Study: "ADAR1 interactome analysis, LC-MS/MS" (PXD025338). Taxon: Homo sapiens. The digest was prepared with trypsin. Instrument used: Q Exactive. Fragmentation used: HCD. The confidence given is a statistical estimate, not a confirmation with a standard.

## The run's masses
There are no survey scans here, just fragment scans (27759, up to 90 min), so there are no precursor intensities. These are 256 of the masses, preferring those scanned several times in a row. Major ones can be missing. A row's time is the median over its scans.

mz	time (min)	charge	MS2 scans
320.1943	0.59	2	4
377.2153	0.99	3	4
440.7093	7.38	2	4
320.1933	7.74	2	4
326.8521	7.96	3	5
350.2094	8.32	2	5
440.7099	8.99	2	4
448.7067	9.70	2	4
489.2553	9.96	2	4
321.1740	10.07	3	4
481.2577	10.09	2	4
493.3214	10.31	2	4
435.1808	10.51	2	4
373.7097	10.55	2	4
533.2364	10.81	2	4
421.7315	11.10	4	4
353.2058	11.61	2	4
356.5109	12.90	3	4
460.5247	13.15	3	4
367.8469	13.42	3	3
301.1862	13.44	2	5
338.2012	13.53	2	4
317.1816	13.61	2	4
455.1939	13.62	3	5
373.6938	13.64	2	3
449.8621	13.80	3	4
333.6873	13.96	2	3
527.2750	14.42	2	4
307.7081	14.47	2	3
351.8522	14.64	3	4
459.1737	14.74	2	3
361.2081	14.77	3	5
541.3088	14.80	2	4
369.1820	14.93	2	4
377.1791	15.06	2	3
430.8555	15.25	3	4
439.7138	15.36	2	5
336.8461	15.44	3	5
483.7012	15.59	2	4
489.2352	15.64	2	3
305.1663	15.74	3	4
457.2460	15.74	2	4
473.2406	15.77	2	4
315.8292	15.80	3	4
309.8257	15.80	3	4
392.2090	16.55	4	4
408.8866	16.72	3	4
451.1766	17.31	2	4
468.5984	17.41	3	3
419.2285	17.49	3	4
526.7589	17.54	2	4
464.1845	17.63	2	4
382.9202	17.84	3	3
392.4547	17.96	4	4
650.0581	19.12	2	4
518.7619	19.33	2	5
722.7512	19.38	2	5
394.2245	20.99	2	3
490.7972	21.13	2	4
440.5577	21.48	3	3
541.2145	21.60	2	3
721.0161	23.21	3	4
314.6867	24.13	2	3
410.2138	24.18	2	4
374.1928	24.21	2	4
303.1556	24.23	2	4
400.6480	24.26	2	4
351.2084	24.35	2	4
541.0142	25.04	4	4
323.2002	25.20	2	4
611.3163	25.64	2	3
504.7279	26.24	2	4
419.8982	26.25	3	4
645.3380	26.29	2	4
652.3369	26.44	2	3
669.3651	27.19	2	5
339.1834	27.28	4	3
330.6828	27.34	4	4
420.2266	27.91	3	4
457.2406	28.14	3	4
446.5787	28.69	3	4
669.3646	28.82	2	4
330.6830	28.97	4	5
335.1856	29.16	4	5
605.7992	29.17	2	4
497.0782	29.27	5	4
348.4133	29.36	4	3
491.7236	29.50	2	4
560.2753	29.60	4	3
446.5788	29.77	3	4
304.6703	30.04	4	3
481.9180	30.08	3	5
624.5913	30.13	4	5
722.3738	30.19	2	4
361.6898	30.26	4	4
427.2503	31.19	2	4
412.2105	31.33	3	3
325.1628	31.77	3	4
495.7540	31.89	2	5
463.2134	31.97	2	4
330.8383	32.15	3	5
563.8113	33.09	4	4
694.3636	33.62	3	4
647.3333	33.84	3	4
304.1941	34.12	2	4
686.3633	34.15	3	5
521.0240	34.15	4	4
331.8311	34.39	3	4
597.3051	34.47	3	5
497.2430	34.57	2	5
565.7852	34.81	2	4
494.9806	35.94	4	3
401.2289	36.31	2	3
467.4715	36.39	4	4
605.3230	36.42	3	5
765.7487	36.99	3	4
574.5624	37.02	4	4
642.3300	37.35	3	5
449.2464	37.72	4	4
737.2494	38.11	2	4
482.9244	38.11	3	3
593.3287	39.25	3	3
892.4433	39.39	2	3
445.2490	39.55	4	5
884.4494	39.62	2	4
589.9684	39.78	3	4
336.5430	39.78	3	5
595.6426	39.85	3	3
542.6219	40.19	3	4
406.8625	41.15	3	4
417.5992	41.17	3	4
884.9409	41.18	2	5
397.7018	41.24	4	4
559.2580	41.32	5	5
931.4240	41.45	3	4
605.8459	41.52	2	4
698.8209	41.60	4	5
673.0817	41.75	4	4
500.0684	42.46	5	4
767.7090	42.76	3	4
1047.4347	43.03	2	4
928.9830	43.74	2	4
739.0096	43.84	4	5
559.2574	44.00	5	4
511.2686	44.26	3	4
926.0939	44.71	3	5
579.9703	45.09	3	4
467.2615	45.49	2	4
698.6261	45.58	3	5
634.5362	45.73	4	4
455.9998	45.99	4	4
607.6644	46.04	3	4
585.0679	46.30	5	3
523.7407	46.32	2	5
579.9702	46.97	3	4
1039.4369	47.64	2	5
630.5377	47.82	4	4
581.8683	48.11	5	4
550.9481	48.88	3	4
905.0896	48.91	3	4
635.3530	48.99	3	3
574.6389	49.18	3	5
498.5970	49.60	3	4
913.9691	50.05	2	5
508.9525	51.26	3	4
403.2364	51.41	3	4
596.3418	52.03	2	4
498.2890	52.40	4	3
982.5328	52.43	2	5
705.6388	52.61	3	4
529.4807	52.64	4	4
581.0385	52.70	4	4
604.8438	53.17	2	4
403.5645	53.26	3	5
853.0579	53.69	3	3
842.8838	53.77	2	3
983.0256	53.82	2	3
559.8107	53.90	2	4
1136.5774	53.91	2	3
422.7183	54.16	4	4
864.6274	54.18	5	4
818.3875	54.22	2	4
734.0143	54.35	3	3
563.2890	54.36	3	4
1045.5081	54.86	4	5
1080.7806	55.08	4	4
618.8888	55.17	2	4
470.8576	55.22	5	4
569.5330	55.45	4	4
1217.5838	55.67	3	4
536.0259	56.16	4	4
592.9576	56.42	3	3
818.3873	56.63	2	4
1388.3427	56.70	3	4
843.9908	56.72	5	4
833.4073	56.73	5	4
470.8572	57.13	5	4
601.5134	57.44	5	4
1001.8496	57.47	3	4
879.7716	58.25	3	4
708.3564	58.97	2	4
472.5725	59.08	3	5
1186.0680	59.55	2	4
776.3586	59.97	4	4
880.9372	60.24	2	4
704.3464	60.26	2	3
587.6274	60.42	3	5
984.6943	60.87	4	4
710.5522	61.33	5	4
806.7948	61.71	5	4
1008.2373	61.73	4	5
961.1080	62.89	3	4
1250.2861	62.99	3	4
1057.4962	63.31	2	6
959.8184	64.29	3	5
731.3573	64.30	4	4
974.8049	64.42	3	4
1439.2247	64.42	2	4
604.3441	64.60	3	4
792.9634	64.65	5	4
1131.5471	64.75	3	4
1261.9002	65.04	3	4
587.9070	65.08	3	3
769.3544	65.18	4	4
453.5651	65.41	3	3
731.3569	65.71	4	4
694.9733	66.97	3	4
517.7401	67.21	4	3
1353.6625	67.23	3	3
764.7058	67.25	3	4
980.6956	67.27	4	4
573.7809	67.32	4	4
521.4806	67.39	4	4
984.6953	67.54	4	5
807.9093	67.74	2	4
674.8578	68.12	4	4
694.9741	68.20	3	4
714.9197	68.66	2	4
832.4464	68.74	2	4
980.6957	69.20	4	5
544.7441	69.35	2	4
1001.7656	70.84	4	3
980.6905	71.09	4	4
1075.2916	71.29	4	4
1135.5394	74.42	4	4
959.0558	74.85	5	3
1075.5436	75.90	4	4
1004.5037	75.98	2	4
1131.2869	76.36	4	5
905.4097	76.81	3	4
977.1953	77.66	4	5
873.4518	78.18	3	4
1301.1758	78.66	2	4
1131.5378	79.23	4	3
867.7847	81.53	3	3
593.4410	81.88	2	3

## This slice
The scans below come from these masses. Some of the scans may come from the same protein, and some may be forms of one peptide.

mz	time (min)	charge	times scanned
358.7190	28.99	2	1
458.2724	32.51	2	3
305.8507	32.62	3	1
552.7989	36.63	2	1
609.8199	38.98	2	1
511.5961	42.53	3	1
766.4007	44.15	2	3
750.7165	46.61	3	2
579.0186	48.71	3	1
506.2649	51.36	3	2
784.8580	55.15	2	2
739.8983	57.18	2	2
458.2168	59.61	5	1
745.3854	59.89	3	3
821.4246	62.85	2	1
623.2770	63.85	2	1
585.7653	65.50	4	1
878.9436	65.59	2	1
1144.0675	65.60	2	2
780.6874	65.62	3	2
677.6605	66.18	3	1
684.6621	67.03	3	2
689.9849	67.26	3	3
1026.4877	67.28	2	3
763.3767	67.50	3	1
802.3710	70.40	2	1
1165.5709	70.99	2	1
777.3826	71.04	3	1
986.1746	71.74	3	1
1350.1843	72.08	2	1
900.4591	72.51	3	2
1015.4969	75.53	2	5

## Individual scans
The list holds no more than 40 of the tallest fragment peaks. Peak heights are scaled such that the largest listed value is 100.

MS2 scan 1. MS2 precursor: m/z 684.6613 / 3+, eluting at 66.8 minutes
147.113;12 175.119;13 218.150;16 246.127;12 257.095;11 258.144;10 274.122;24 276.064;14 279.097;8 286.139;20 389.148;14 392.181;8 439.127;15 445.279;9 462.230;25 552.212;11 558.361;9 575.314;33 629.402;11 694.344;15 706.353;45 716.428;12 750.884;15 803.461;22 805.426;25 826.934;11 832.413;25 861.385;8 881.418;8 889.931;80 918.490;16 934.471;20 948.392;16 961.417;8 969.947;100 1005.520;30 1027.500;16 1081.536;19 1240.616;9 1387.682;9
Best candidate: no reliable match

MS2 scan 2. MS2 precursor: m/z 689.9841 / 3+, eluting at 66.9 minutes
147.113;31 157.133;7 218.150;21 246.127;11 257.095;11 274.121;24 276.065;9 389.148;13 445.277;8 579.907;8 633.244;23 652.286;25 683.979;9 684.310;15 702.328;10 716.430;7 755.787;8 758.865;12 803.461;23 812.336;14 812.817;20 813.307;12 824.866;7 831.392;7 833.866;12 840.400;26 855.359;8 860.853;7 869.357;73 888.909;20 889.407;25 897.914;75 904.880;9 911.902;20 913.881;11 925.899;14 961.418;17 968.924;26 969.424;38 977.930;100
Best candidate: IC[+57.0215]DYLFNVSDSSALNLAK plus a calcium ion in place of two protons (+37.947 Da), site not determined (0.90)
From: Double-stranded RNA-specific adenosine deaminase (ADAR, P55265)
Annotated peaks:
mz,ion
977.93,y17++
897.91,y16++
969.42,y17-NH3++
147.11,y1
968.92,y17-H2O++
840.40,y15++
652.29,y17+++
889.41,y16-NH3++
274.12,b2
803.46,y8
218.15,y2
888.91,y16-H2O++
684.31,p-NH3+++
389.15,b3
758.87,y14++
246.13,a2
702.33,y13++
683.98,p-H2O+++
276.07,int C[+57.0215]D
445.28,y4
716.43,y7
831.39,y15-H2O++

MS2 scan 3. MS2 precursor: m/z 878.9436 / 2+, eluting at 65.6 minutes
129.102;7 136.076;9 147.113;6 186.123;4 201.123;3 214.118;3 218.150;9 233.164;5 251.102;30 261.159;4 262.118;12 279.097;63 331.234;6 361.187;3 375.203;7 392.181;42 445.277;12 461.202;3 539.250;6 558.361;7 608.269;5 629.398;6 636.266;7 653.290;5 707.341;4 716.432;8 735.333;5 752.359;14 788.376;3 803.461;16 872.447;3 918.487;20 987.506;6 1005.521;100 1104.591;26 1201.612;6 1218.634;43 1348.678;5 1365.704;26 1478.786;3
Compared with scan 2, this peptide measures about 311.06 Da lighter. The peaks in common include that scan's y1, y2, y4, y7 and y8.
Best candidate: DYLFNVSDSSALNLAK (0.99)
From: Double-stranded RNA-specific adenosine deaminase (ADAR, P55265)
Annotated peaks:
mz,ion
1005.52,y10
279.10,b2
1218.63,y12
392.18,b3
251.10,a2
1365.70,y13
1104.59,y11
918.49,y9
803.46,y8
752.36,b6
445.28,y4
262.12,int FN
218.15,y2
136.08,Y immonium
716.43,y7
375.20,int LFN
558.36,y5
129.10,y1-H2O
636.27,b5-NH3
539.25,b4
1201.61,y12-NH3
629.40,y6
987.51,y10-H2O
331.23,y3
147.11,y1
653.29,b5
233.16,int LF-CO
735.33,b6-NH3
1348.68,y13-NH3
261.16,int LF
186.12,int NV-CO
1478.79,y14
361.19,int FNV
214.12,int NV
201.12,y2-NH3

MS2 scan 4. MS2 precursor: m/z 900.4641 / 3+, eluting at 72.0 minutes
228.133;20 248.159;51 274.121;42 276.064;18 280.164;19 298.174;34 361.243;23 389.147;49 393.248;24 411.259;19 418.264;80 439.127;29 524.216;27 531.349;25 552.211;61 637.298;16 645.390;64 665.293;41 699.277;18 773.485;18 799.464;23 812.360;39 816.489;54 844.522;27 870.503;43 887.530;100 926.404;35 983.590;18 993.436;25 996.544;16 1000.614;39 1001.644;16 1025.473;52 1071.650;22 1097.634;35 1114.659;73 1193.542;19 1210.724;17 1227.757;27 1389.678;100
Best candidate: IC[+57.0215]DYLFNVSDSSALNLAK[+43.0058]NIGLTK (0.90)
From: Double-stranded RNA-specific adenosine deaminase (ADAR, P55265)
Annotated peaks:
mz,ion
887.53,y8
418.26,y4
1114.66,y10
645.39,y6
552.21,b4
816.49,y7
1025.47,b8
248.16,y2
389.15,b3
870.50,y8-NH3
274.12,b2
665.29,b5
812.36,b6
1000.61,y9
1097.63,y10-NH3
926.40,b7
439.13,int C[+57.0215]DY
524.22,a4
531.35,y5
361.24,y3
799.46,y7-NH3
228.13,int LN
276.06,int C[+57.0215]D
983.59,y9-NH3
637.30,a5

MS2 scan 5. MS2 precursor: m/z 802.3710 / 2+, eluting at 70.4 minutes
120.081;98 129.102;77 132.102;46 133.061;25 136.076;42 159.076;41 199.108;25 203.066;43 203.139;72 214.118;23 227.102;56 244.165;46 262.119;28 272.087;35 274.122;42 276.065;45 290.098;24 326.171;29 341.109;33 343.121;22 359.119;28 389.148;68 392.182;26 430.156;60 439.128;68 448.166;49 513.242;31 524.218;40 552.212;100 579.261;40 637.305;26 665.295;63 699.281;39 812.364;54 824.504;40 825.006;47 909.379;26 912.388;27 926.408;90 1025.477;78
Compared with scan 4, the neutral mass is about 1095.64 Da lighter. Recurring here: that scan's b2, b3, b4, b5, b6, b7 and b8.
Best candidate: IC[+57.0215]DYLFNVSDSSAL (0.99)
From: Double-stranded RNA-specific adenosine deaminase (ADAR, P55265)
Annotated peaks:
mz,ion
552.21,b4
120.08,F immonium
926.41,b7
1025.48,b8
203.14,y2
389.15,b3
439.13,int C[+57.0215]DY
665.30,b5
812.36,b6
132.10,y1
276.07,int C[+57.0215]D
203.07,int SD
274.12,b2
136.08,Y immonium
159.08,int SA
524.22,a4
579.26,y6
272.09,int SDS-H2O
262.12,int FN
909.38,b7-NH3
392.18,int DYL
637.31,a5
290.10,int SDS
214.12,int NV

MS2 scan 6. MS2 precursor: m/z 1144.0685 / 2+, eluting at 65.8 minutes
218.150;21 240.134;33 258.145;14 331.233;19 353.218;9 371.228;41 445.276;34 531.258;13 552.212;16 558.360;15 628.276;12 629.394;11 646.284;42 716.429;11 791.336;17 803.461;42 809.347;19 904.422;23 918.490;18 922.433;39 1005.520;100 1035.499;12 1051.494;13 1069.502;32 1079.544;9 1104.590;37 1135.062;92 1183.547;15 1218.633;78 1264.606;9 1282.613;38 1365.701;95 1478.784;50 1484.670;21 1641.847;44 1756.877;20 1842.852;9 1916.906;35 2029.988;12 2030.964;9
Compared with scan 3, this peptide measures about 530.25 Da heavier. The peaks in common include scan 3's y7, y8, y9, y10, y11, y12, y13 and y14. Moved by the same mass: that scan's b2 to 809.35 (b6 here), b3 to 922.43 (b7 here), b4 to 1069.50 (b8 here), b5 to 1183.55 (b9 here), b6 to 1282.61 (b10 here).
Best candidate: EKIC[+57.0215]DYLFNVSDSSALNLAK (0.99)
From: Double-stranded RNA-specific adenosine deaminase (ADAR, P55265)
Annotated peaks:
mz,ion
1005.52,y10
1365.70,y13
1135.06,p-H2O++
1218.63,y12
1478.78,y14
1641.85,y15
646.28,b5
803.46,y8
371.23,b3
922.43,b7
1282.61,b10
1104.59,y11
1916.91,y17
445.28,y4
240.13,b2-H2O
1069.50,b8
904.42,b7-H2O
218.15,y2
1484.67,b12
1756.88,y16
331.23,y3
809.35,b6
918.49,y9
791.34,b6-H2O
552.21,int IC[+57.0215]DY
1183.55,b9
558.36,y5
258.15,b2
1051.49,b8-H2O
531.26,b4
2029.99,y18
1035.50,b18++
628.28,b5-H2O
629.39,y6
716.43,y7
1079.54,y19++
353.22,b3-H2O
1842.85,b16
1264.61,b10-H2O

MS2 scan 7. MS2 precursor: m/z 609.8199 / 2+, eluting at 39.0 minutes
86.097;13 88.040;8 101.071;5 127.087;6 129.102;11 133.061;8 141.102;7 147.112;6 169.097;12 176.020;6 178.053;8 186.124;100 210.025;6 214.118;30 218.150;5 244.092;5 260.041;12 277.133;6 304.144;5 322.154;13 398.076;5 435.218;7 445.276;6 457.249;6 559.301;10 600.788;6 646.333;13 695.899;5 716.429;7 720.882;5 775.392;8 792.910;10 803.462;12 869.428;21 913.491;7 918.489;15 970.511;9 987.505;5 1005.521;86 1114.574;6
Against scan 3, this peptide measures about 538.25 Da lighter. Shared peaks include that scan's y1, y2, y4, y7, y8, y9 and y10. Shifted by that mass: that scan's b6 to 214.12 (b2 here).
Best candidate: NVSDSSALNLAK (0.99)
From: Double-stranded RNA-specific adenosine deaminase (ADAR, P55265)
Annotated peaks:
mz,ion
186.12,a2
1005.52,y10
214.12,b2
918.49,y9
86.10,L/I immonium
803.46,y8
129.10,y1-H2O
88.04,D immonium
716.43,y7
147.11,y1
445.28,y4
987.51,y10-H2O
218.15,y2

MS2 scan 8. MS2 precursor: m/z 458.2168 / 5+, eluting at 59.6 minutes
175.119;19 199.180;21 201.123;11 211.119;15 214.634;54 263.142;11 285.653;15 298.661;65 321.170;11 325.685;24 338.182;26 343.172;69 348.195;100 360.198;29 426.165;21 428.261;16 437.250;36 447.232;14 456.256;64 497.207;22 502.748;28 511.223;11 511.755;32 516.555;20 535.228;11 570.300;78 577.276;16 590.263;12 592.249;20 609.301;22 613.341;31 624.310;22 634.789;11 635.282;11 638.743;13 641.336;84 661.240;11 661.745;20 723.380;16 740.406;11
Best candidate: ARDINAVLIDMERQGDVYR and an iron(III) ion in place of three protons (+52.911 Da), position not fixed by the fragments (0.90)
From: Double-stranded RNA-specific adenosine deaminase (ADAR, P55265)
Annotated peaks:
mz,ion
641.34,b6
570.30,b5
343.17,b3
456.26,b4
437.25,y3
511.76,y8++
613.34,a6
502.75,y8-H2O++
338.18,y2
624.31,b6-NH3
609.30,y5
516.56,y12+++
175.12,y1
428.26,a4
577.28,y9++
723.38,b7-NH3
211.12,b2-NH3
285.65,b5++
447.23,y7++
740.41,b7
321.17,b6++
661.24,y10++

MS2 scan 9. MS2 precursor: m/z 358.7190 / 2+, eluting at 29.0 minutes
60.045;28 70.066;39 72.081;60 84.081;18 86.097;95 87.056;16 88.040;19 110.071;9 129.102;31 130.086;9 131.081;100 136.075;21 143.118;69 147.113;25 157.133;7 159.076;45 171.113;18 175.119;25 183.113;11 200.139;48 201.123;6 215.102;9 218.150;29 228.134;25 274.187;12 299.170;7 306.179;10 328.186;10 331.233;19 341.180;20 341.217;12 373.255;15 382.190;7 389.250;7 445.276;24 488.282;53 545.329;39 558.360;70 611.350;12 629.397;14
Compared with scan 7, the neutral mass is about 502.20 Da lighter. Recurring here: that scan's y1, y2 and y4.
Best candidate: SALNLAK (0.99)
From: Double-stranded RNA-specific adenosine deaminase (ADAR, P55265)
Annotated peaks:
mz,ion
131.08,a2
86.10,L/I immonium
558.36,y5
200.14,y2-H2O
159.08,b2
129.10,y1-H2O
218.15,y2
60.05,a1
228.13,int LN
147.11,y1
445.28,y4
331.23,y3
84.08,K-NH3 immonium
87.06,N immonium
629.40,y6
341.22,int LNL
130.09,y1-NH3
299.17,int ALN
201.12,y2-NH3

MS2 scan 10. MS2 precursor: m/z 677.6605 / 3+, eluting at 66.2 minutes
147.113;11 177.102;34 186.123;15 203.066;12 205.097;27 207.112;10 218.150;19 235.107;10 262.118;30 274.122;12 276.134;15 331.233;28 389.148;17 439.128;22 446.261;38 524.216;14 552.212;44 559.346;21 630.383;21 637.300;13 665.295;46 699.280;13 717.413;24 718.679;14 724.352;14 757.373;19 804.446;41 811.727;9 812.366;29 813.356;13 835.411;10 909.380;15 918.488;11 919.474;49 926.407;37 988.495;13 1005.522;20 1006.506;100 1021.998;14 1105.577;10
Against scan 2, the neutral mass is about 36.97 Da lighter. Shared peaks include scan 2's b2, b3, y1 and y2.
Best candidate: IC[+57.0215]DYLFNVSDSSALN[+0.9840]LAK (0.99)
From: Double-stranded RNA-specific adenosine deaminase (ADAR, P55265)
Annotated peaks:
mz,ion
1006.51,y10
919.47,y9
665.30,b5
552.21,b4
804.45,y8
446.26,y4
926.41,b7
262.12,int FN
812.37,b6
331.23,y3
717.41,y7
439.13,int C[+57.0215]DY
559.35,y5
630.38,y6
218.15,y2
389.15,b3
909.38,b7-NH3
524.22,a4
637.30,a5
988.50,y10-H2O
274.12,b2
203.07,int SD
147.11,y1
1105.58,y11

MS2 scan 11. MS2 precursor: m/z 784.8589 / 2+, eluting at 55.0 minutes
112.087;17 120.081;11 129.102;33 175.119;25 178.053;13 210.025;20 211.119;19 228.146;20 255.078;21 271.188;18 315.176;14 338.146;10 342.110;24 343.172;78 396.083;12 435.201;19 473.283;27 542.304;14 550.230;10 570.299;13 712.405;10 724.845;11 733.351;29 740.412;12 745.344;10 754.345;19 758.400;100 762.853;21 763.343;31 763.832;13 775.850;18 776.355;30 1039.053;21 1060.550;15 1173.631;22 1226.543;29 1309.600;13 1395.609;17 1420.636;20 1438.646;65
Relative to scan 8, the neutral mass is about 718.34 Da lighter. Recurring here: scan 8's b3, b5 and y1.
Best candidate: ARDINAVLIDMER plus an iron(III) ion in place of three protons (+52.911 Da), site not determined (0.90)
From: Double-stranded RNA-specific adenosine deaminase (ADAR, P55265)
Annotated peaks:
mz,ion
343.17,b3
776.36,p-H2O++ isotope
1226.54,y10
175.12,y1
228.15,b2
435.20,y3
211.12,b2-NH3
775.85,p-H2O++
112.09,R-NH3 immonium
542.30,a5
315.18,a3
570.30,b5

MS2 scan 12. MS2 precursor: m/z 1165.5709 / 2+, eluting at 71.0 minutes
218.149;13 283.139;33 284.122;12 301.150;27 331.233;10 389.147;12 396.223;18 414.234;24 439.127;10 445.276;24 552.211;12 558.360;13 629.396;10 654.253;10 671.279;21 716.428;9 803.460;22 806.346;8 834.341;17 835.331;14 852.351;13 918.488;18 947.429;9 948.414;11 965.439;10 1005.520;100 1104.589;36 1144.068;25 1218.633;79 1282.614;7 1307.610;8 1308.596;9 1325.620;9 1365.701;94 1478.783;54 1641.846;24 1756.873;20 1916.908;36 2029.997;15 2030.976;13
Compared with scan 6, this peptide measures about 43.00 Da heavier. The peaks in common include that scan's y11, y12, y13, y14, y15, y16, y17 and y18. Moved by the same mass: scan 6's b2 to 301.15, b3 to 414.23, b6 to 852.35, b7 to 965.44, b10 to 1325.62.
Best candidate: EK[+43.0058]IC[+57.0215]DYLFNVSDSSALNLAK (0.90)
From: Double-stranded RNA-specific adenosine deaminase (ADAR, P55265)
Annotated peaks:
mz,ion
1005.52,y10
1365.70,y13
1218.63,y12
1478.78,y14
1104.59,y11
1916.91,y17
283.14,b2-H2O
301.15,b2
1641.85,y15
414.23,b3
445.28,y4
803.46,y8
671.28,b5-H2O
1756.87,y16
396.22,b3-H2O
918.49,y9
834.34,b6-H2O
2030.00,y18
835.33,b6-NH3
852.35,b6
218.15,y2
558.36,y5
552.21,int IC[+57.0215]DY
284.12,b2-NH3
389.15,int IC[+57.0215]D
948.41,b7-NH3
629.40,y6
439.13,int C[+57.0215]DY
331.23,y3
965.44,b7
1308.60,b10-NH3
716.43,y7
1325.62,b10
947.43,b7-H2O
1307.61,b10-H2O

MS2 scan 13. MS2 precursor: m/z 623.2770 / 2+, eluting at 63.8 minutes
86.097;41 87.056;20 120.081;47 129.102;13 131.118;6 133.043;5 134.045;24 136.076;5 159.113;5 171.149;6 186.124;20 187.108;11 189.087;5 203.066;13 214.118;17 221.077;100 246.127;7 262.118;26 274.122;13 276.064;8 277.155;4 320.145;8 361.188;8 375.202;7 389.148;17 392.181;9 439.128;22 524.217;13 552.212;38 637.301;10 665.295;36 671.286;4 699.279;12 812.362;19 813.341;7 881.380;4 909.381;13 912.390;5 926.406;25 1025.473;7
Against scan 5, the neutral mass is about 358.19 Da lighter. Shared peaks include scan 5's b2, b3, b4, b5, b6, b7 and b8. Moved by the same mass: that scan's y6 to 221.08 (y2 here).
Best candidate: IC[+57.0215]DYLFNVSD (0.99)
From: Double-stranded RNA-specific adenosine deaminase (ADAR, P55265)
Annotated peaks:
mz,ion
221.08,y2
120.08,F immonium
86.10,L/I immonium
552.21,b4
665.30,b5
262.12,int FN
926.41,b7
134.05,y1
439.13,int C[+57.0215]DY
186.12,int NV-CO
87.06,N immonium
812.36,b6
214.12,int NV
389.15,b3
203.07,y2-H2O
524.22,a4
909.38,b7-NH3
274.12,b2
187.11,int VS
637.30,a5
392.18,int DYL
276.06,int C[+57.0215]D
320.15,y3
361.19,int FNV
375.20,int LFN
1025.47,b8
246.13,a2
133.04,C(cam) immonium
136.08,Y immonium
159.11,int VS-CO
277.16,int YL

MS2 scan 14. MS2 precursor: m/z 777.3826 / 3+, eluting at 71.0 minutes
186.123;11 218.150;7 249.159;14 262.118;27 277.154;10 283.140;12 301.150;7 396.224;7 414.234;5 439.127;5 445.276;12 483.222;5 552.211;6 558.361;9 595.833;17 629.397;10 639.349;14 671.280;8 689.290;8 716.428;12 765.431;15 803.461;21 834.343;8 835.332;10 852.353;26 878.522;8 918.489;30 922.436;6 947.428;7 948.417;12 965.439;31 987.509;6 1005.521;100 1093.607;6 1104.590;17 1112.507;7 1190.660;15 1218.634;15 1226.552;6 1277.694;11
Same neutral mass as scan 12, at another charge and at about the same time. A modification may sit on another residue here, which would move the fragments between the two sites. The peaks in common include that scan's y5, y6, y7, y8, y9, y10, y11 and y12.
Best candidate: [+43.0058]-EKIC[+57.0215]DYLFNVSDSSALNLAK (0.75); EK[+43.0058]IC[+57.0215]DYLFNVSDSSALNLAK (0.10)
From: Double-stranded RNA-specific adenosine deaminase (ADAR, P55265)
Annotated peaks, assuming the first:
mz,ion
1005.52,y10
965.44,b7
918.49,y9
262.12,int FN
852.35,b6
803.46,y8
1104.59,y11
1218.63,y12
249.16,int YL-CO
283.14,b2-H2O
716.43,y7
948.42,b7-NH3
445.28,y4
277.15,int YL
835.33,b6-NH3
629.40,y6
558.36,y5
671.28,b5-H2O
689.29,b5
834.34,b6-H2O
1112.51,b8
396.22,b3-H2O
218.15,y2
947.43,b7-H2O
301.15,b2
987.51,y10-H2O
552.21,int IC[+57.0215]DY
1226.55,b9
439.13,int C[+57.0215]DY
483.22,b7++
414.23,b3

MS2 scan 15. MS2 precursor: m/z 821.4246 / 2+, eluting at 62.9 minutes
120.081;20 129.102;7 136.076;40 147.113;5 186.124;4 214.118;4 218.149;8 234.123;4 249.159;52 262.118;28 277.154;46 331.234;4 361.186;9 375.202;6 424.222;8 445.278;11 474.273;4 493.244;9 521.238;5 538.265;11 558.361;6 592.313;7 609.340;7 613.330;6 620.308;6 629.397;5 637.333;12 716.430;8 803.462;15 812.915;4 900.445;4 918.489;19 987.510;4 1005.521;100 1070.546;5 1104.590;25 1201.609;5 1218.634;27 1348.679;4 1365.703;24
Relative to scan 3, this peptide measures about 115.04 Da lighter. Recurring here: that scan's y6, y7, y8, y9, y10, y11, y12 and y13. Moved by the same mass: scan 3's b4 to 424.22 (b3 here), b6 to 637.33 (b5 here).
Best candidate: YLFNVSDSSALNLAK (0.99)
From: Double-stranded RNA-specific adenosine deaminase (ADAR, P55265)
Annotated peaks:
mz,ion
1005.52,y10
249.16,a2
277.15,b2
136.08,Y immonium
262.12,int FN
1218.63,y12
1104.59,y11
1365.70,y13
120.08,F immonium
918.49,y9
803.46,y8
637.33,b5
445.28,y4
538.27,b4
361.19,int FNV
218.15,y2
424.22,b3
716.43,y7
129.10,y1-H2O
609.34,a5
620.31,b5-NH3
375.20,int LFN
558.36,y5
147.11,y1
629.40,y6
521.24,b4-NH3
1201.61,y12-NH3
1348.68,y13-NH3
987.51,y10-H2O
234.12,int FN-CO
331.23,y3
812.92,p-NH3++
474.27,int LFNV
186.12,int NV-CO
214.12,int NV

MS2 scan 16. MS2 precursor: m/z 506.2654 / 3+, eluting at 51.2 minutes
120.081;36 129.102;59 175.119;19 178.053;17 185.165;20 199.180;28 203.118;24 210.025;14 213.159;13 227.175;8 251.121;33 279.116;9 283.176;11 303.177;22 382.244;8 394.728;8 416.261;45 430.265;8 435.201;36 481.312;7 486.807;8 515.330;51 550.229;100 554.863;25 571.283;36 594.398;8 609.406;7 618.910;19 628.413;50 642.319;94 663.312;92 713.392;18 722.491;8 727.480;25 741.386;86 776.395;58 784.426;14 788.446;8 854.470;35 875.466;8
Best candidate: ARDIN[+0.9840]AVLIDMER (0.95)
From: Double-stranded RNA-specific adenosine deaminase (ADAR, P55265)
Annotated peaks:
mz,ion
550.23,y4
642.32,b6
663.31,y5
741.39,b7
776.40,y6
435.20,y3
571.28,b5
854.47,b8
199.18,int LI-CO
185.17,int VL-CO
175.12,y1
713.39,a7
213.16,int VL
227.18,int LI
875.47,y7

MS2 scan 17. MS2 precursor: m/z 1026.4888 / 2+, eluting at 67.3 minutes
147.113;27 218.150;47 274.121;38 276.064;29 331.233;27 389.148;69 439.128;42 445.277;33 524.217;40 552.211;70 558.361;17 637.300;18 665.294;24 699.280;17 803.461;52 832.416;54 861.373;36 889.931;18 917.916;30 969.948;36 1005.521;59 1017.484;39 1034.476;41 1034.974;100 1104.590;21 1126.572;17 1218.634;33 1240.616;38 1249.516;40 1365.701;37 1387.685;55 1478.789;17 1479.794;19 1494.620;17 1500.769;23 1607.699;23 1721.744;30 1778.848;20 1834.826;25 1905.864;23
Best candidate: unassigned

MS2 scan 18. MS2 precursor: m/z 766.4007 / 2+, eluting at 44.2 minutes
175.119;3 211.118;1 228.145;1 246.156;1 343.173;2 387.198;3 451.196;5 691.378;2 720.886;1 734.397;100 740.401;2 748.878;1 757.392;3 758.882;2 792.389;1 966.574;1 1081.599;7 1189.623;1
Compared with scan 11, this peptide measures about 36.92 Da lighter. The peaks in common include scan 11's b2, b3 and y1. Moved by the same mass: that scan's y10 to 1189.62.
Best candidate: ARDINAVLIDM[+15.9949]ER (0.99)
From: Double-stranded RNA-specific adenosine deaminase (ADAR, P55265)
Annotated peaks:
mz,ion
734.40,p-CH4SO++
1081.60,b10
451.20,y3
757.39,p-H2O++
175.12,y1
387.20,y3-CH4SO
740.40,b7
343.17,b3
966.57,b9
1189.62,y10
228.15,b2
211.12,b2-NH3
792.39,y6

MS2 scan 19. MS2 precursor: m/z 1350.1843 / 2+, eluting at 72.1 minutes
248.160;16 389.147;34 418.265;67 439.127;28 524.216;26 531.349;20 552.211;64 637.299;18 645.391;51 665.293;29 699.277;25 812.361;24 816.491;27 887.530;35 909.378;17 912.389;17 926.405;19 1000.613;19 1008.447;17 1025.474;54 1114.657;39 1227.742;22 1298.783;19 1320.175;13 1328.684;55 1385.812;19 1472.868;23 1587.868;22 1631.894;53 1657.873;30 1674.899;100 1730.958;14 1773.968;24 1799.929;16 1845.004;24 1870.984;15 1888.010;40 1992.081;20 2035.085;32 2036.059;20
Same neutral mass as scan 4, in a different charge state and at about the same time. Recurring here: scan 4's y2, y4, y5, y6, y7, y8, y9 and y10.
Best candidate: IC[+57.0215]DYLFNVSDSSALNLAK[+43.0058]NIGLTK (0.90)
From: Double-stranded RNA-specific adenosine deaminase (ADAR, P55265)
Annotated peaks:
mz,ion
1674.90,y16
418.27,y4
552.21,b4
1025.47,b8
645.39,y6
1888.01,y18
1114.66,y10
887.53,y8
389.15,b3
2035.09,y19
1657.87,y16-NH3
665.29,b5
439.13,int C[+57.0215]DY
816.49,y7
524.22,a4
812.36,b6
1773.97,y17
1587.87,y15
1227.74,y11
531.35,y5
926.41,b7
1385.81,y13
1298.78,y12
1000.61,y9
637.30,a5
1008.45,b8-NH3
909.38,b7-NH3
248.16,y2
1870.98,y18-NH3

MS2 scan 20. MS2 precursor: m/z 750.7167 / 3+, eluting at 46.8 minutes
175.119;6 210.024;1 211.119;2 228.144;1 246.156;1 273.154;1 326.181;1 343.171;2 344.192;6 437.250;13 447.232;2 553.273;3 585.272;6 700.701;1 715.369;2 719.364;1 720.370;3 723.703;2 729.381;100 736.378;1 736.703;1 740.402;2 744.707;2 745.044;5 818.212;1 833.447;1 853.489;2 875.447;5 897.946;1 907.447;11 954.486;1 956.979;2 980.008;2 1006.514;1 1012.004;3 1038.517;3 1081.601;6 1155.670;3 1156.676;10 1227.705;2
Compared with scan 18, the neutral mass is about 718.34 Da heavier. Shared peaks include scan 18's b2, b3, b7, b10 and y1.
Best candidate: ARDINAVLIDM[+15.9949]ERQGDVYR (0.99)
From: Double-stranded RNA-specific adenosine deaminase (ADAR, P55265)
Annotated peaks:
mz,ion
729.38,p-CH4SO+++
437.25,y3
907.45,b16++
1081.60,b10
585.27,y9++
175.12,y1
745.04,p-NH3+++
875.45,y7-H2O
553.27,b5-NH3
1038.52,b18++
1012.00,y17++
740.40,b7
956.98,b17++
744.71,p-H2O+++
853.49,b8
447.23,y7++
343.17,b3
211.12,b2-NH3
897.95,y15++
228.14,b2
954.49,y16++
Probable second peptide in the scan: SGKAPILIATDVASR/2 at m/z 749.94, with b3 273.15, b4 344.19, y7 719.36, y11 1155.67

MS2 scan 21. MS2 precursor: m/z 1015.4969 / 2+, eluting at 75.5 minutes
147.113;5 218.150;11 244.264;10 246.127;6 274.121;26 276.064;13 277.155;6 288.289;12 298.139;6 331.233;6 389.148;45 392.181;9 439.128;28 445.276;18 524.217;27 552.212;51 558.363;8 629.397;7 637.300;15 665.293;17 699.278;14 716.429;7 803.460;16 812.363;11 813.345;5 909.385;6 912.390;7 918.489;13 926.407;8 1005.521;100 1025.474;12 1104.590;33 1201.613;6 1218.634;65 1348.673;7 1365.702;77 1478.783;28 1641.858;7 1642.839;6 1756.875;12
Against scan 10, the neutral mass is about 0.98 Da lighter. The peaks in common include that scan's b3, b4, b5, b6, b7, y1, y2 and y3. Shifted by that mass: that scan's y4 to 445.28, y5 to 558.36, y6 to 629.40, y7 to 716.43, y8 to 803.46.
Best candidate: IC[+57.0215]DYLFNVSDSSALNLAK (0.99)
From: Double-stranded RNA-specific adenosine deaminase (ADAR, P55265)
Annotated peaks:
mz,ion
1005.52,y10
1365.70,y13
1218.63,y12
552.21,b4
389.15,b3
1104.59,y11
439.13,int C[+57.0215]DY
1478.78,y14
524.22,a4
274.12,b2
445.28,y4
665.29,b5
803.46,y8
637.30,a5
276.06,int C[+57.0215]D
918.49,y9
1025.47,b8
1756.88,y16
218.15,y2
812.36,b6
392.18,int DYL
558.36,y5
926.41,b7
1641.86,y15
1348.67,y13-NH3
716.43,y7
629.40,y6
909.39,b7-NH3
331.23,y3
1201.61,y12-NH3
246.13,a2
277.16,int YL
147.11,y1

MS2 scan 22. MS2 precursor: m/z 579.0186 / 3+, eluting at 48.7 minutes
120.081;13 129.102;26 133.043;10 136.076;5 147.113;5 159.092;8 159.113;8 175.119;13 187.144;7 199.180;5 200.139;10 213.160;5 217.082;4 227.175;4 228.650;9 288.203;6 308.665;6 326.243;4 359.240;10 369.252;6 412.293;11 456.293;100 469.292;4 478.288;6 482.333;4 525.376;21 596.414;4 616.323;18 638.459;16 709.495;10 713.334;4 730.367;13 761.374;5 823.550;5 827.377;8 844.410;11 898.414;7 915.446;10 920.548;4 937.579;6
Best candidate: no confident match

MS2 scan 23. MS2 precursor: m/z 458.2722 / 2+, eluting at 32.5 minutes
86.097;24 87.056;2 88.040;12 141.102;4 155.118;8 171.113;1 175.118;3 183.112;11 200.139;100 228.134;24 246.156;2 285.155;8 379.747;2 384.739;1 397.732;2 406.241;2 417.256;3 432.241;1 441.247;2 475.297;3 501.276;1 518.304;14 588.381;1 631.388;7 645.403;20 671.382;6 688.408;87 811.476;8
Best candidate: NIGLTK[+43.0058]AR (0.90)
From: Double-stranded RNA-specific adenosine deaminase (ADAR, P55265)
Annotated peaks:
mz,ion
200.14,a2
688.41,y6
86.10,L/I immonium
228.13,b2
518.30,y4
285.16,b3
631.39,y5
671.38,y6-NH3
417.26,y3
175.12,y1
246.16,y2
87.06,a1
501.28,y4-NH3
171.11,int IG

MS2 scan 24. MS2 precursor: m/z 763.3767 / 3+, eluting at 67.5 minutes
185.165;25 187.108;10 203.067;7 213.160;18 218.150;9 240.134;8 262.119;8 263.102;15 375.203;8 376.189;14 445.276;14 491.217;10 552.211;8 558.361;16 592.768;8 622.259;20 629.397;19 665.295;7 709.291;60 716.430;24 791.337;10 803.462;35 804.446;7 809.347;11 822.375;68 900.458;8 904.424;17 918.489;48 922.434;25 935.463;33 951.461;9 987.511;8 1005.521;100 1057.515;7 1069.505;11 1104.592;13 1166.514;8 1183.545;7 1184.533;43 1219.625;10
Compared with scan 6, the neutral mass is about 0.99 Da heavier. Recurring here: that scan's y4, y5, y6, y7, y8, y9, y10 and y11. Moved by the same mass: scan 6's b9 to 1184.53, y12 to 1219.63.
Best candidate: EKIC[+57.0215]DYLFN[+0.9840]VSDSSALNLAK (0.98)
From: Double-stranded RNA-specific adenosine deaminase (ADAR, P55265)
Annotated peaks:
mz,ion
1005.52,y10
918.49,y9
1184.53,b9
803.46,y8
922.43,b7
716.43,y7
629.40,y6
904.42,b7-H2O
558.36,y5
263.10,int FN[+0.9840]
445.28,y4
376.19,int LFN[+0.9840]
1104.59,y11
1069.51,b8
809.35,b6
1219.63,y12
187.11,int VS
791.34,b6-H2O
218.15,y2
987.51,y10-H2O
240.13,b2-H2O
592.77,b9++
552.21,int IC[+57.0215]DY
1166.51,b9-H2O
203.07,int SD

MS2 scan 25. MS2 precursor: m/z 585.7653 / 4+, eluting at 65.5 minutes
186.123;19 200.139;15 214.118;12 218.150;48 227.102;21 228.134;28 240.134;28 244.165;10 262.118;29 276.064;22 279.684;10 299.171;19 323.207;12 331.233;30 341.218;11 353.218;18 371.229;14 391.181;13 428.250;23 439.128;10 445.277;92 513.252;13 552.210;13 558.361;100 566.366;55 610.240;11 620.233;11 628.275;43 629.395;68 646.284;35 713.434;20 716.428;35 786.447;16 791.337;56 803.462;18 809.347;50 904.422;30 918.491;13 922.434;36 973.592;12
Best candidate: unknown

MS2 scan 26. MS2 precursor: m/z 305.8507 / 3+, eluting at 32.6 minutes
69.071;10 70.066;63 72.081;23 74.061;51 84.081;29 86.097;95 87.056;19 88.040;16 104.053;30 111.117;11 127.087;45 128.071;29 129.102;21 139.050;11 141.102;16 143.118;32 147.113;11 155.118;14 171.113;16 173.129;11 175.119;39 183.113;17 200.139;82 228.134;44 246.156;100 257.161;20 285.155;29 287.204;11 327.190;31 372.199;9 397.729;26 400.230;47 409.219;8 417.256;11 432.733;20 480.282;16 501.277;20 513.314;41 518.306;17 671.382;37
Same neutral mass as scan 23, in a different charge state and at about the same time. Shared peaks include scan 23's b2, b3, y1, y2, y3 and y4.
Best candidate: NIGLTK[+43.0058]AR (0.90)
From: Double-stranded RNA-specific adenosine deaminase (ADAR, P55265)
Annotated peaks:
mz,ion
246.16,y2
86.10,L/I immonium
200.14,a2
74.06,T immonium
400.23,y3-NH3
228.13,b2
175.12,y1
671.38,y6-NH3
143.12,int IG-CO
285.16,b3
501.28,y4-NH3
257.16,a3
87.06,a1
518.31,y4
171.11,int IG
417.26,y3

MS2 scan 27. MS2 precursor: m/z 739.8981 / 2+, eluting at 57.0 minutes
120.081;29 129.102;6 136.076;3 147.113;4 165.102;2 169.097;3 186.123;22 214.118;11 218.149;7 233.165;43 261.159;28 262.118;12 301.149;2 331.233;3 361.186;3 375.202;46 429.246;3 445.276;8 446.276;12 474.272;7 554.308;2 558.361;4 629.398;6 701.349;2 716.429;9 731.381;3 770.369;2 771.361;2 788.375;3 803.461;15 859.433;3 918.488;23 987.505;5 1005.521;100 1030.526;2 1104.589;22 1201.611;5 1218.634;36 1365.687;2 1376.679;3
Against scan 15, the neutral mass is about 163.05 Da lighter. The peaks in common include that scan's y5, y6, y7, y8, y9, y10, y11 and y12. Shifted by that mass: scan 15's b4 to 375.20 (b3 here), b5 to 474.27 (b4 here).
Best candidate: LFNVSDSSALNLAK (0.99)
From: Double-stranded RNA-specific adenosine deaminase (ADAR, P55265)
Annotated peaks:
mz,ion
1005.52,y10
375.20,b3
233.17,a2
1218.63,y12
120.08,F immonium
261.16,b2
918.49,y9
1104.59,y11
186.12,int NV-CO
803.46,y8
262.12,int FN
446.28,a4
214.12,int NV
716.43,y7
445.28,y4
474.27,b4
218.15,y2
129.10,y1-H2O
629.40,y6
1201.61,y12-NH3
987.51,y10-H2O
558.36,y5
147.11,y1
331.23,y3
361.19,int FNV
731.38,p-NH3++
301.15,int NVS

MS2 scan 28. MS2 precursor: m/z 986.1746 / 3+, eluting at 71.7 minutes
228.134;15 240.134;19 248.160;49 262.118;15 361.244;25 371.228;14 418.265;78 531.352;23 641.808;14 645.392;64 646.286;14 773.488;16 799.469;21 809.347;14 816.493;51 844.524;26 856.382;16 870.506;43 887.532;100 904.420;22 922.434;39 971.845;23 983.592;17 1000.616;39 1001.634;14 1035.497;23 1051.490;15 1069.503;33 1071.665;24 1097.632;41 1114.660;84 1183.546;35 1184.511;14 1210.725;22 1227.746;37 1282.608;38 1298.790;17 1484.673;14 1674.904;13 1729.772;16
Compared with scan 4, the neutral mass is about 257.13 Da heavier. Recurring here: scan 4's y3, y4, y5, y6, y7, y8, y9 and y10. Shifted by that mass: that scan's b3 to 646.29 (b5 here), b4 to 809.35 (b6 here), b5 to 922.43 (b7 here), b6 to 1069.50 (b8 here), b7 to 1183.55 (b9 here).
Best candidate: EKIC[+57.0215]DYLFNVSDSSALNLAK[+43.0058]NIGLTK (0.90)
From: Double-stranded RNA-specific adenosine deaminase (ADAR, P55265)
Annotated peaks:
mz,ion
887.53,y8
1114.66,y10
418.27,y4
645.39,y6
816.49,y7
248.16,y2
870.51,y8-NH3
1097.63,y10-NH3
922.43,b7
1000.62,y9
1282.61,b10
1227.75,y11
1183.55,b9
1069.50,b8
361.24,y3
531.35,y5
1035.50,b18++
904.42,b7-H2O
1210.73,y11-NH3
799.47,y7-NH3
240.13,b2-H2O
1298.79,y12
983.59,y9-NH3
856.38,b15-H2O++
1729.77,b15
262.12,int FN
1051.49,b8-H2O
228.13,int LN
371.23,b3
809.35,b6
1484.67,b12
646.29,b5
641.81,b10++
1674.90,y16

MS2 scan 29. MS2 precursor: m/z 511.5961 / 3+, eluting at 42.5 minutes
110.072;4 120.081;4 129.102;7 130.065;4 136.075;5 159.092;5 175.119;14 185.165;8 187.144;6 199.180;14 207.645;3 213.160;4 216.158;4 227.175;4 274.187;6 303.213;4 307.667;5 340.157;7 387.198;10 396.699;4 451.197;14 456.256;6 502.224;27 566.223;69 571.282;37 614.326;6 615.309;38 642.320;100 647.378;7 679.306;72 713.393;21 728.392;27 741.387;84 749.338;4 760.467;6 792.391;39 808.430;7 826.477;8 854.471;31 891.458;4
Relative to scan 18, the neutral mass is about 0.98 Da heavier. The peaks in common include that scan's y1, y3 and y6. Shifted by that mass: scan 18's b7 to 741.39.
Best candidate: ARDIN[+0.9840]AVLIDM[+15.9949]ER (0.99)
From: Double-stranded RNA-specific adenosine deaminase (ADAR, P55265)
Annotated peaks:
mz,ion
642.32,b6
741.39,b7
679.31,y5
566.22,y4
792.39,y6
615.31,b11++
571.28,b5
854.47,b8
502.22,y4-CH4SO
728.39,y6-CH4SO
713.39,a7
175.12,y1
199.18,int LI-CO
451.20,y3
387.20,y3-CH4SO
826.48,a8
185.17,int VL-CO
340.16,y5++
456.26,b4
614.33,a6
213.16,int VL
396.70,y6++
891.46,y7
227.18,int LI

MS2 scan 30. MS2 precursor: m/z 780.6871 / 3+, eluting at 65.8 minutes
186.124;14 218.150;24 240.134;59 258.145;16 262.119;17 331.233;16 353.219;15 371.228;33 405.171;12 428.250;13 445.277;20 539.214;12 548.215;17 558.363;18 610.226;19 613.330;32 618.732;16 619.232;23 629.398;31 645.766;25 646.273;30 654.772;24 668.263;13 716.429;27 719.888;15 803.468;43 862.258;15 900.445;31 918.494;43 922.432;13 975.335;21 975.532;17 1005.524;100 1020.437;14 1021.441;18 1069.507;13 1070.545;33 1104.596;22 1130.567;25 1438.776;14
Against scan 6, this peptide measures about 52.92 Da heavier. The peaks in common include scan 6's y4, y5, y6, y7, y8, y9, y10 and y11. Moved by the same mass: scan 6's b6 to 862.26, b7 to 975.34.
Best candidate: EKIC[+57.0215]DYLFNVSDSSALNLAK, carrying an iron(III) ion in place of three protons (+52.911 Da) at an undetermined site (0.90)
From: Double-stranded RNA-specific adenosine deaminase (ADAR, P55265)
Annotated peaks:
mz,ion
1005.52,y10
240.13,b2-H2O
803.47,y8
918.49,y9
371.23,b3
629.40,y6
716.43,y7
218.15,y2
619.23,b9++ isotope
1104.60,y11
975.34,b7
445.28,y4
610.23,b9-NH3++
558.36,y5
262.12,int FN
618.73,b9++
331.23,y3
258.15,b2
862.26,b6
353.22,b3-H2O
668.26,b10++
428.25,y4-NH3

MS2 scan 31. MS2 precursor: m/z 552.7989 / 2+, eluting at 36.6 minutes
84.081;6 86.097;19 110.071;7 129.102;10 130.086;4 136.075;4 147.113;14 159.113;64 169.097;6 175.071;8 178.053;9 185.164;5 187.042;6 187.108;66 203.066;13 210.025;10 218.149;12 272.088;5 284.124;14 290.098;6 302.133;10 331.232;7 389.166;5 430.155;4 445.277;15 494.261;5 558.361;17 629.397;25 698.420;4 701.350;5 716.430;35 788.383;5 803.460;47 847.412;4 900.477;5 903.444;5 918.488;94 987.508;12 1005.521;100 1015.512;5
Relative to scan 7, this peptide measures about 114.04 Da lighter. Recurring here: that scan's y1, y2, y4, y7, y8, y9 and y10.
Best candidate: VSDSSALNLAK (0.99)
From: Double-stranded RNA-specific adenosine deaminase (ADAR, P55265)
Annotated peaks:
mz,ion
1005.52,y10
918.49,y9
187.11,b2
159.11,a2
803.46,y8
716.43,y7
629.40,y6
86.10,L/I immonium
558.36,y5
445.28,y4
284.12,b3-H2O
147.11,y1
203.07,int SD
987.51,y10-H2O
218.15,y2
129.10,y1-H2O
302.13,b3
175.07,int SS
331.23,y3
169.10,b2-H2O
290.10,int SDS
84.08,K-NH3 immonium
389.17,b4
494.26,y10-H2O++
900.48,y9-H2O
272.09,int SDS-H2O
130.09,y1-NH3
698.42,y7-H2O

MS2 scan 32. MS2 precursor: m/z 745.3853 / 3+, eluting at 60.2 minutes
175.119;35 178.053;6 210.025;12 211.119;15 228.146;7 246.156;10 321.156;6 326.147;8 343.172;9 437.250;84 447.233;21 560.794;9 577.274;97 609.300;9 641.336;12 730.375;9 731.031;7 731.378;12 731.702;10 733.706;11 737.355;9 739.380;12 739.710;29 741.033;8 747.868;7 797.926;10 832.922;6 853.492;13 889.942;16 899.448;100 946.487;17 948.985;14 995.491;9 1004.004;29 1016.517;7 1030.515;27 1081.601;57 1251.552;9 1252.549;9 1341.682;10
Against scan 20, the neutral mass is about 15.99 Da lighter. The peaks in common include that scan's b2, b3, b8, b10, y1, y3 and y7++. Shifted by that mass, divided by the ion's charge: that scan's b16++ to 899.45, b17++ to 948.99, b18++ to 1030.52, y9++ to 577.27, y15++ to 889.94.
Best candidate: ARDINAVLIDMERQGDVYR (0.99)
From: Double-stranded RNA-specific adenosine deaminase (ADAR, P55265)
Annotated peaks:
mz,ion
899.45,b16++
577.27,y9++
437.25,y3
1081.60,b10
175.12,y1
1004.00,y17++
739.71,p-NH3+++
1030.52,b18++
447.23,y7++
946.49,y16++
889.94,y15++
211.12,b2-NH3
948.99,b17++
853.49,b8
739.38,p-H2O+++
641.34,b6
1341.68,b12
343.17,b3
995.49,y17-NH3++
609.30,y5
1252.55,y10-NH3 isotope
737.36,y6
1251.55,y10-NH3
326.15,b3-NH3
228.15,b2
747.87,y12++
321.16,y2-NH3
832.92,y14++

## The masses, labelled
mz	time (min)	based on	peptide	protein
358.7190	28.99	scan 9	SALNLAK	ADAR
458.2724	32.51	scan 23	NIGLTK[+43.0058]AR	ADAR
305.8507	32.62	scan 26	NIGLTK[+43.0058]AR	ADAR
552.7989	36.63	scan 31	VSDSSALNLAK	ADAR
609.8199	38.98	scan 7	NVSDSSALNLAK	ADAR
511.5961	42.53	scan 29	ARDIN[+0.9840]AVLIDM[+15.9949]ER	ADAR
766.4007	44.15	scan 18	ARDINAVLIDM[+15.9949]ER	ADAR
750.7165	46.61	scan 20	ARDINAVLIDM[+15.9949]ERQGDVYR	ADAR
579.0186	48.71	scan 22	unknown	-
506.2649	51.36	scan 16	ARDIN[+0.9840]AVLIDMER	ADAR
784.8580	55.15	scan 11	ARDINAVLIDMER, carrying an iron(III) ion in place of three protons (+52.911 Da) at an undetermined site	ADAR
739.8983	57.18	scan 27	LFNVSDSSALNLAK	ADAR
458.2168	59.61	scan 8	ARDINAVLIDMERQGDVYR plus an iron(III) ion in place of three protons (+52.911 Da), site not determined	ADAR
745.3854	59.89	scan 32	ARDINAVLIDMERQGDVYR	ADAR
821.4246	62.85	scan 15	YLFNVSDSSALNLAK	ADAR
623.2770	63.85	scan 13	IC[+57.0215]DYLFNVSD	ADAR
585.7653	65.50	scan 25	unknown	-
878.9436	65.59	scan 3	DYLFNVSDSSALNLAK	ADAR
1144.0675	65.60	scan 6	EKIC[+57.0215]DYLFNVSDSSALNLAK	ADAR
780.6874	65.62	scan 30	EKIC[+57.0215]DYLFNVSDSSALNLAK plus an iron(III) ion in place of three protons (+52.911 Da), site not determined	ADAR
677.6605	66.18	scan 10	IC[+57.0215]DYLFNVSDSSALN[+0.9840]LAK	ADAR
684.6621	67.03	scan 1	unknown	-
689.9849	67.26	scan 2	IC[+57.0215]DYLFNVSDSSALNLAK, carrying a calcium ion in place of two protons (+37.947 Da) at an undetermined site	ADAR
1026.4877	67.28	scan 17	unknown	-
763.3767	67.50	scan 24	EKIC[+57.0215]DYLFN[+0.9840]VSDSSALNLAK	ADAR
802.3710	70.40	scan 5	IC[+57.0215]DYLFNVSDSSAL	ADAR
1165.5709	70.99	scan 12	EK[+43.0058]IC[+57.0215]DYLFNVSDSSALNLAK	ADAR
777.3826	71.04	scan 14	[+43.0058]-EKIC[+57.0215]DYLFNVSDSSALNLAK (site uncertain)	ADAR
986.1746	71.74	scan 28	EKIC[+57.0215]DYLFNVSDSSALNLAK[+43.0058]NIGLTK	ADAR
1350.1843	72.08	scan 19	IC[+57.0215]DYLFNVSDSSALNLAK[+43.0058]NIGLTK	ADAR
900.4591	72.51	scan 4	IC[+57.0215]DYLFNVSDSSALNLAK[+43.0058]NIGLTK	ADAR
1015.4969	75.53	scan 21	IC[+57.0215]DYLFNVSDSSALNLAK	ADAR

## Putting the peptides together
- Scans 2, 3, 4, 5, 6, 7, 8, 9, 10, 11, 12, 13, 14, 15, 16, 18, 19, 20, 21, 23, 24, 26, 27, 28, 29, 30, 31 and 32: 15 peptides of Double-stranded RNA-specific adenosine deaminase (ADAR, P55265). These scans cover residues 301-345 of its 1226 residues.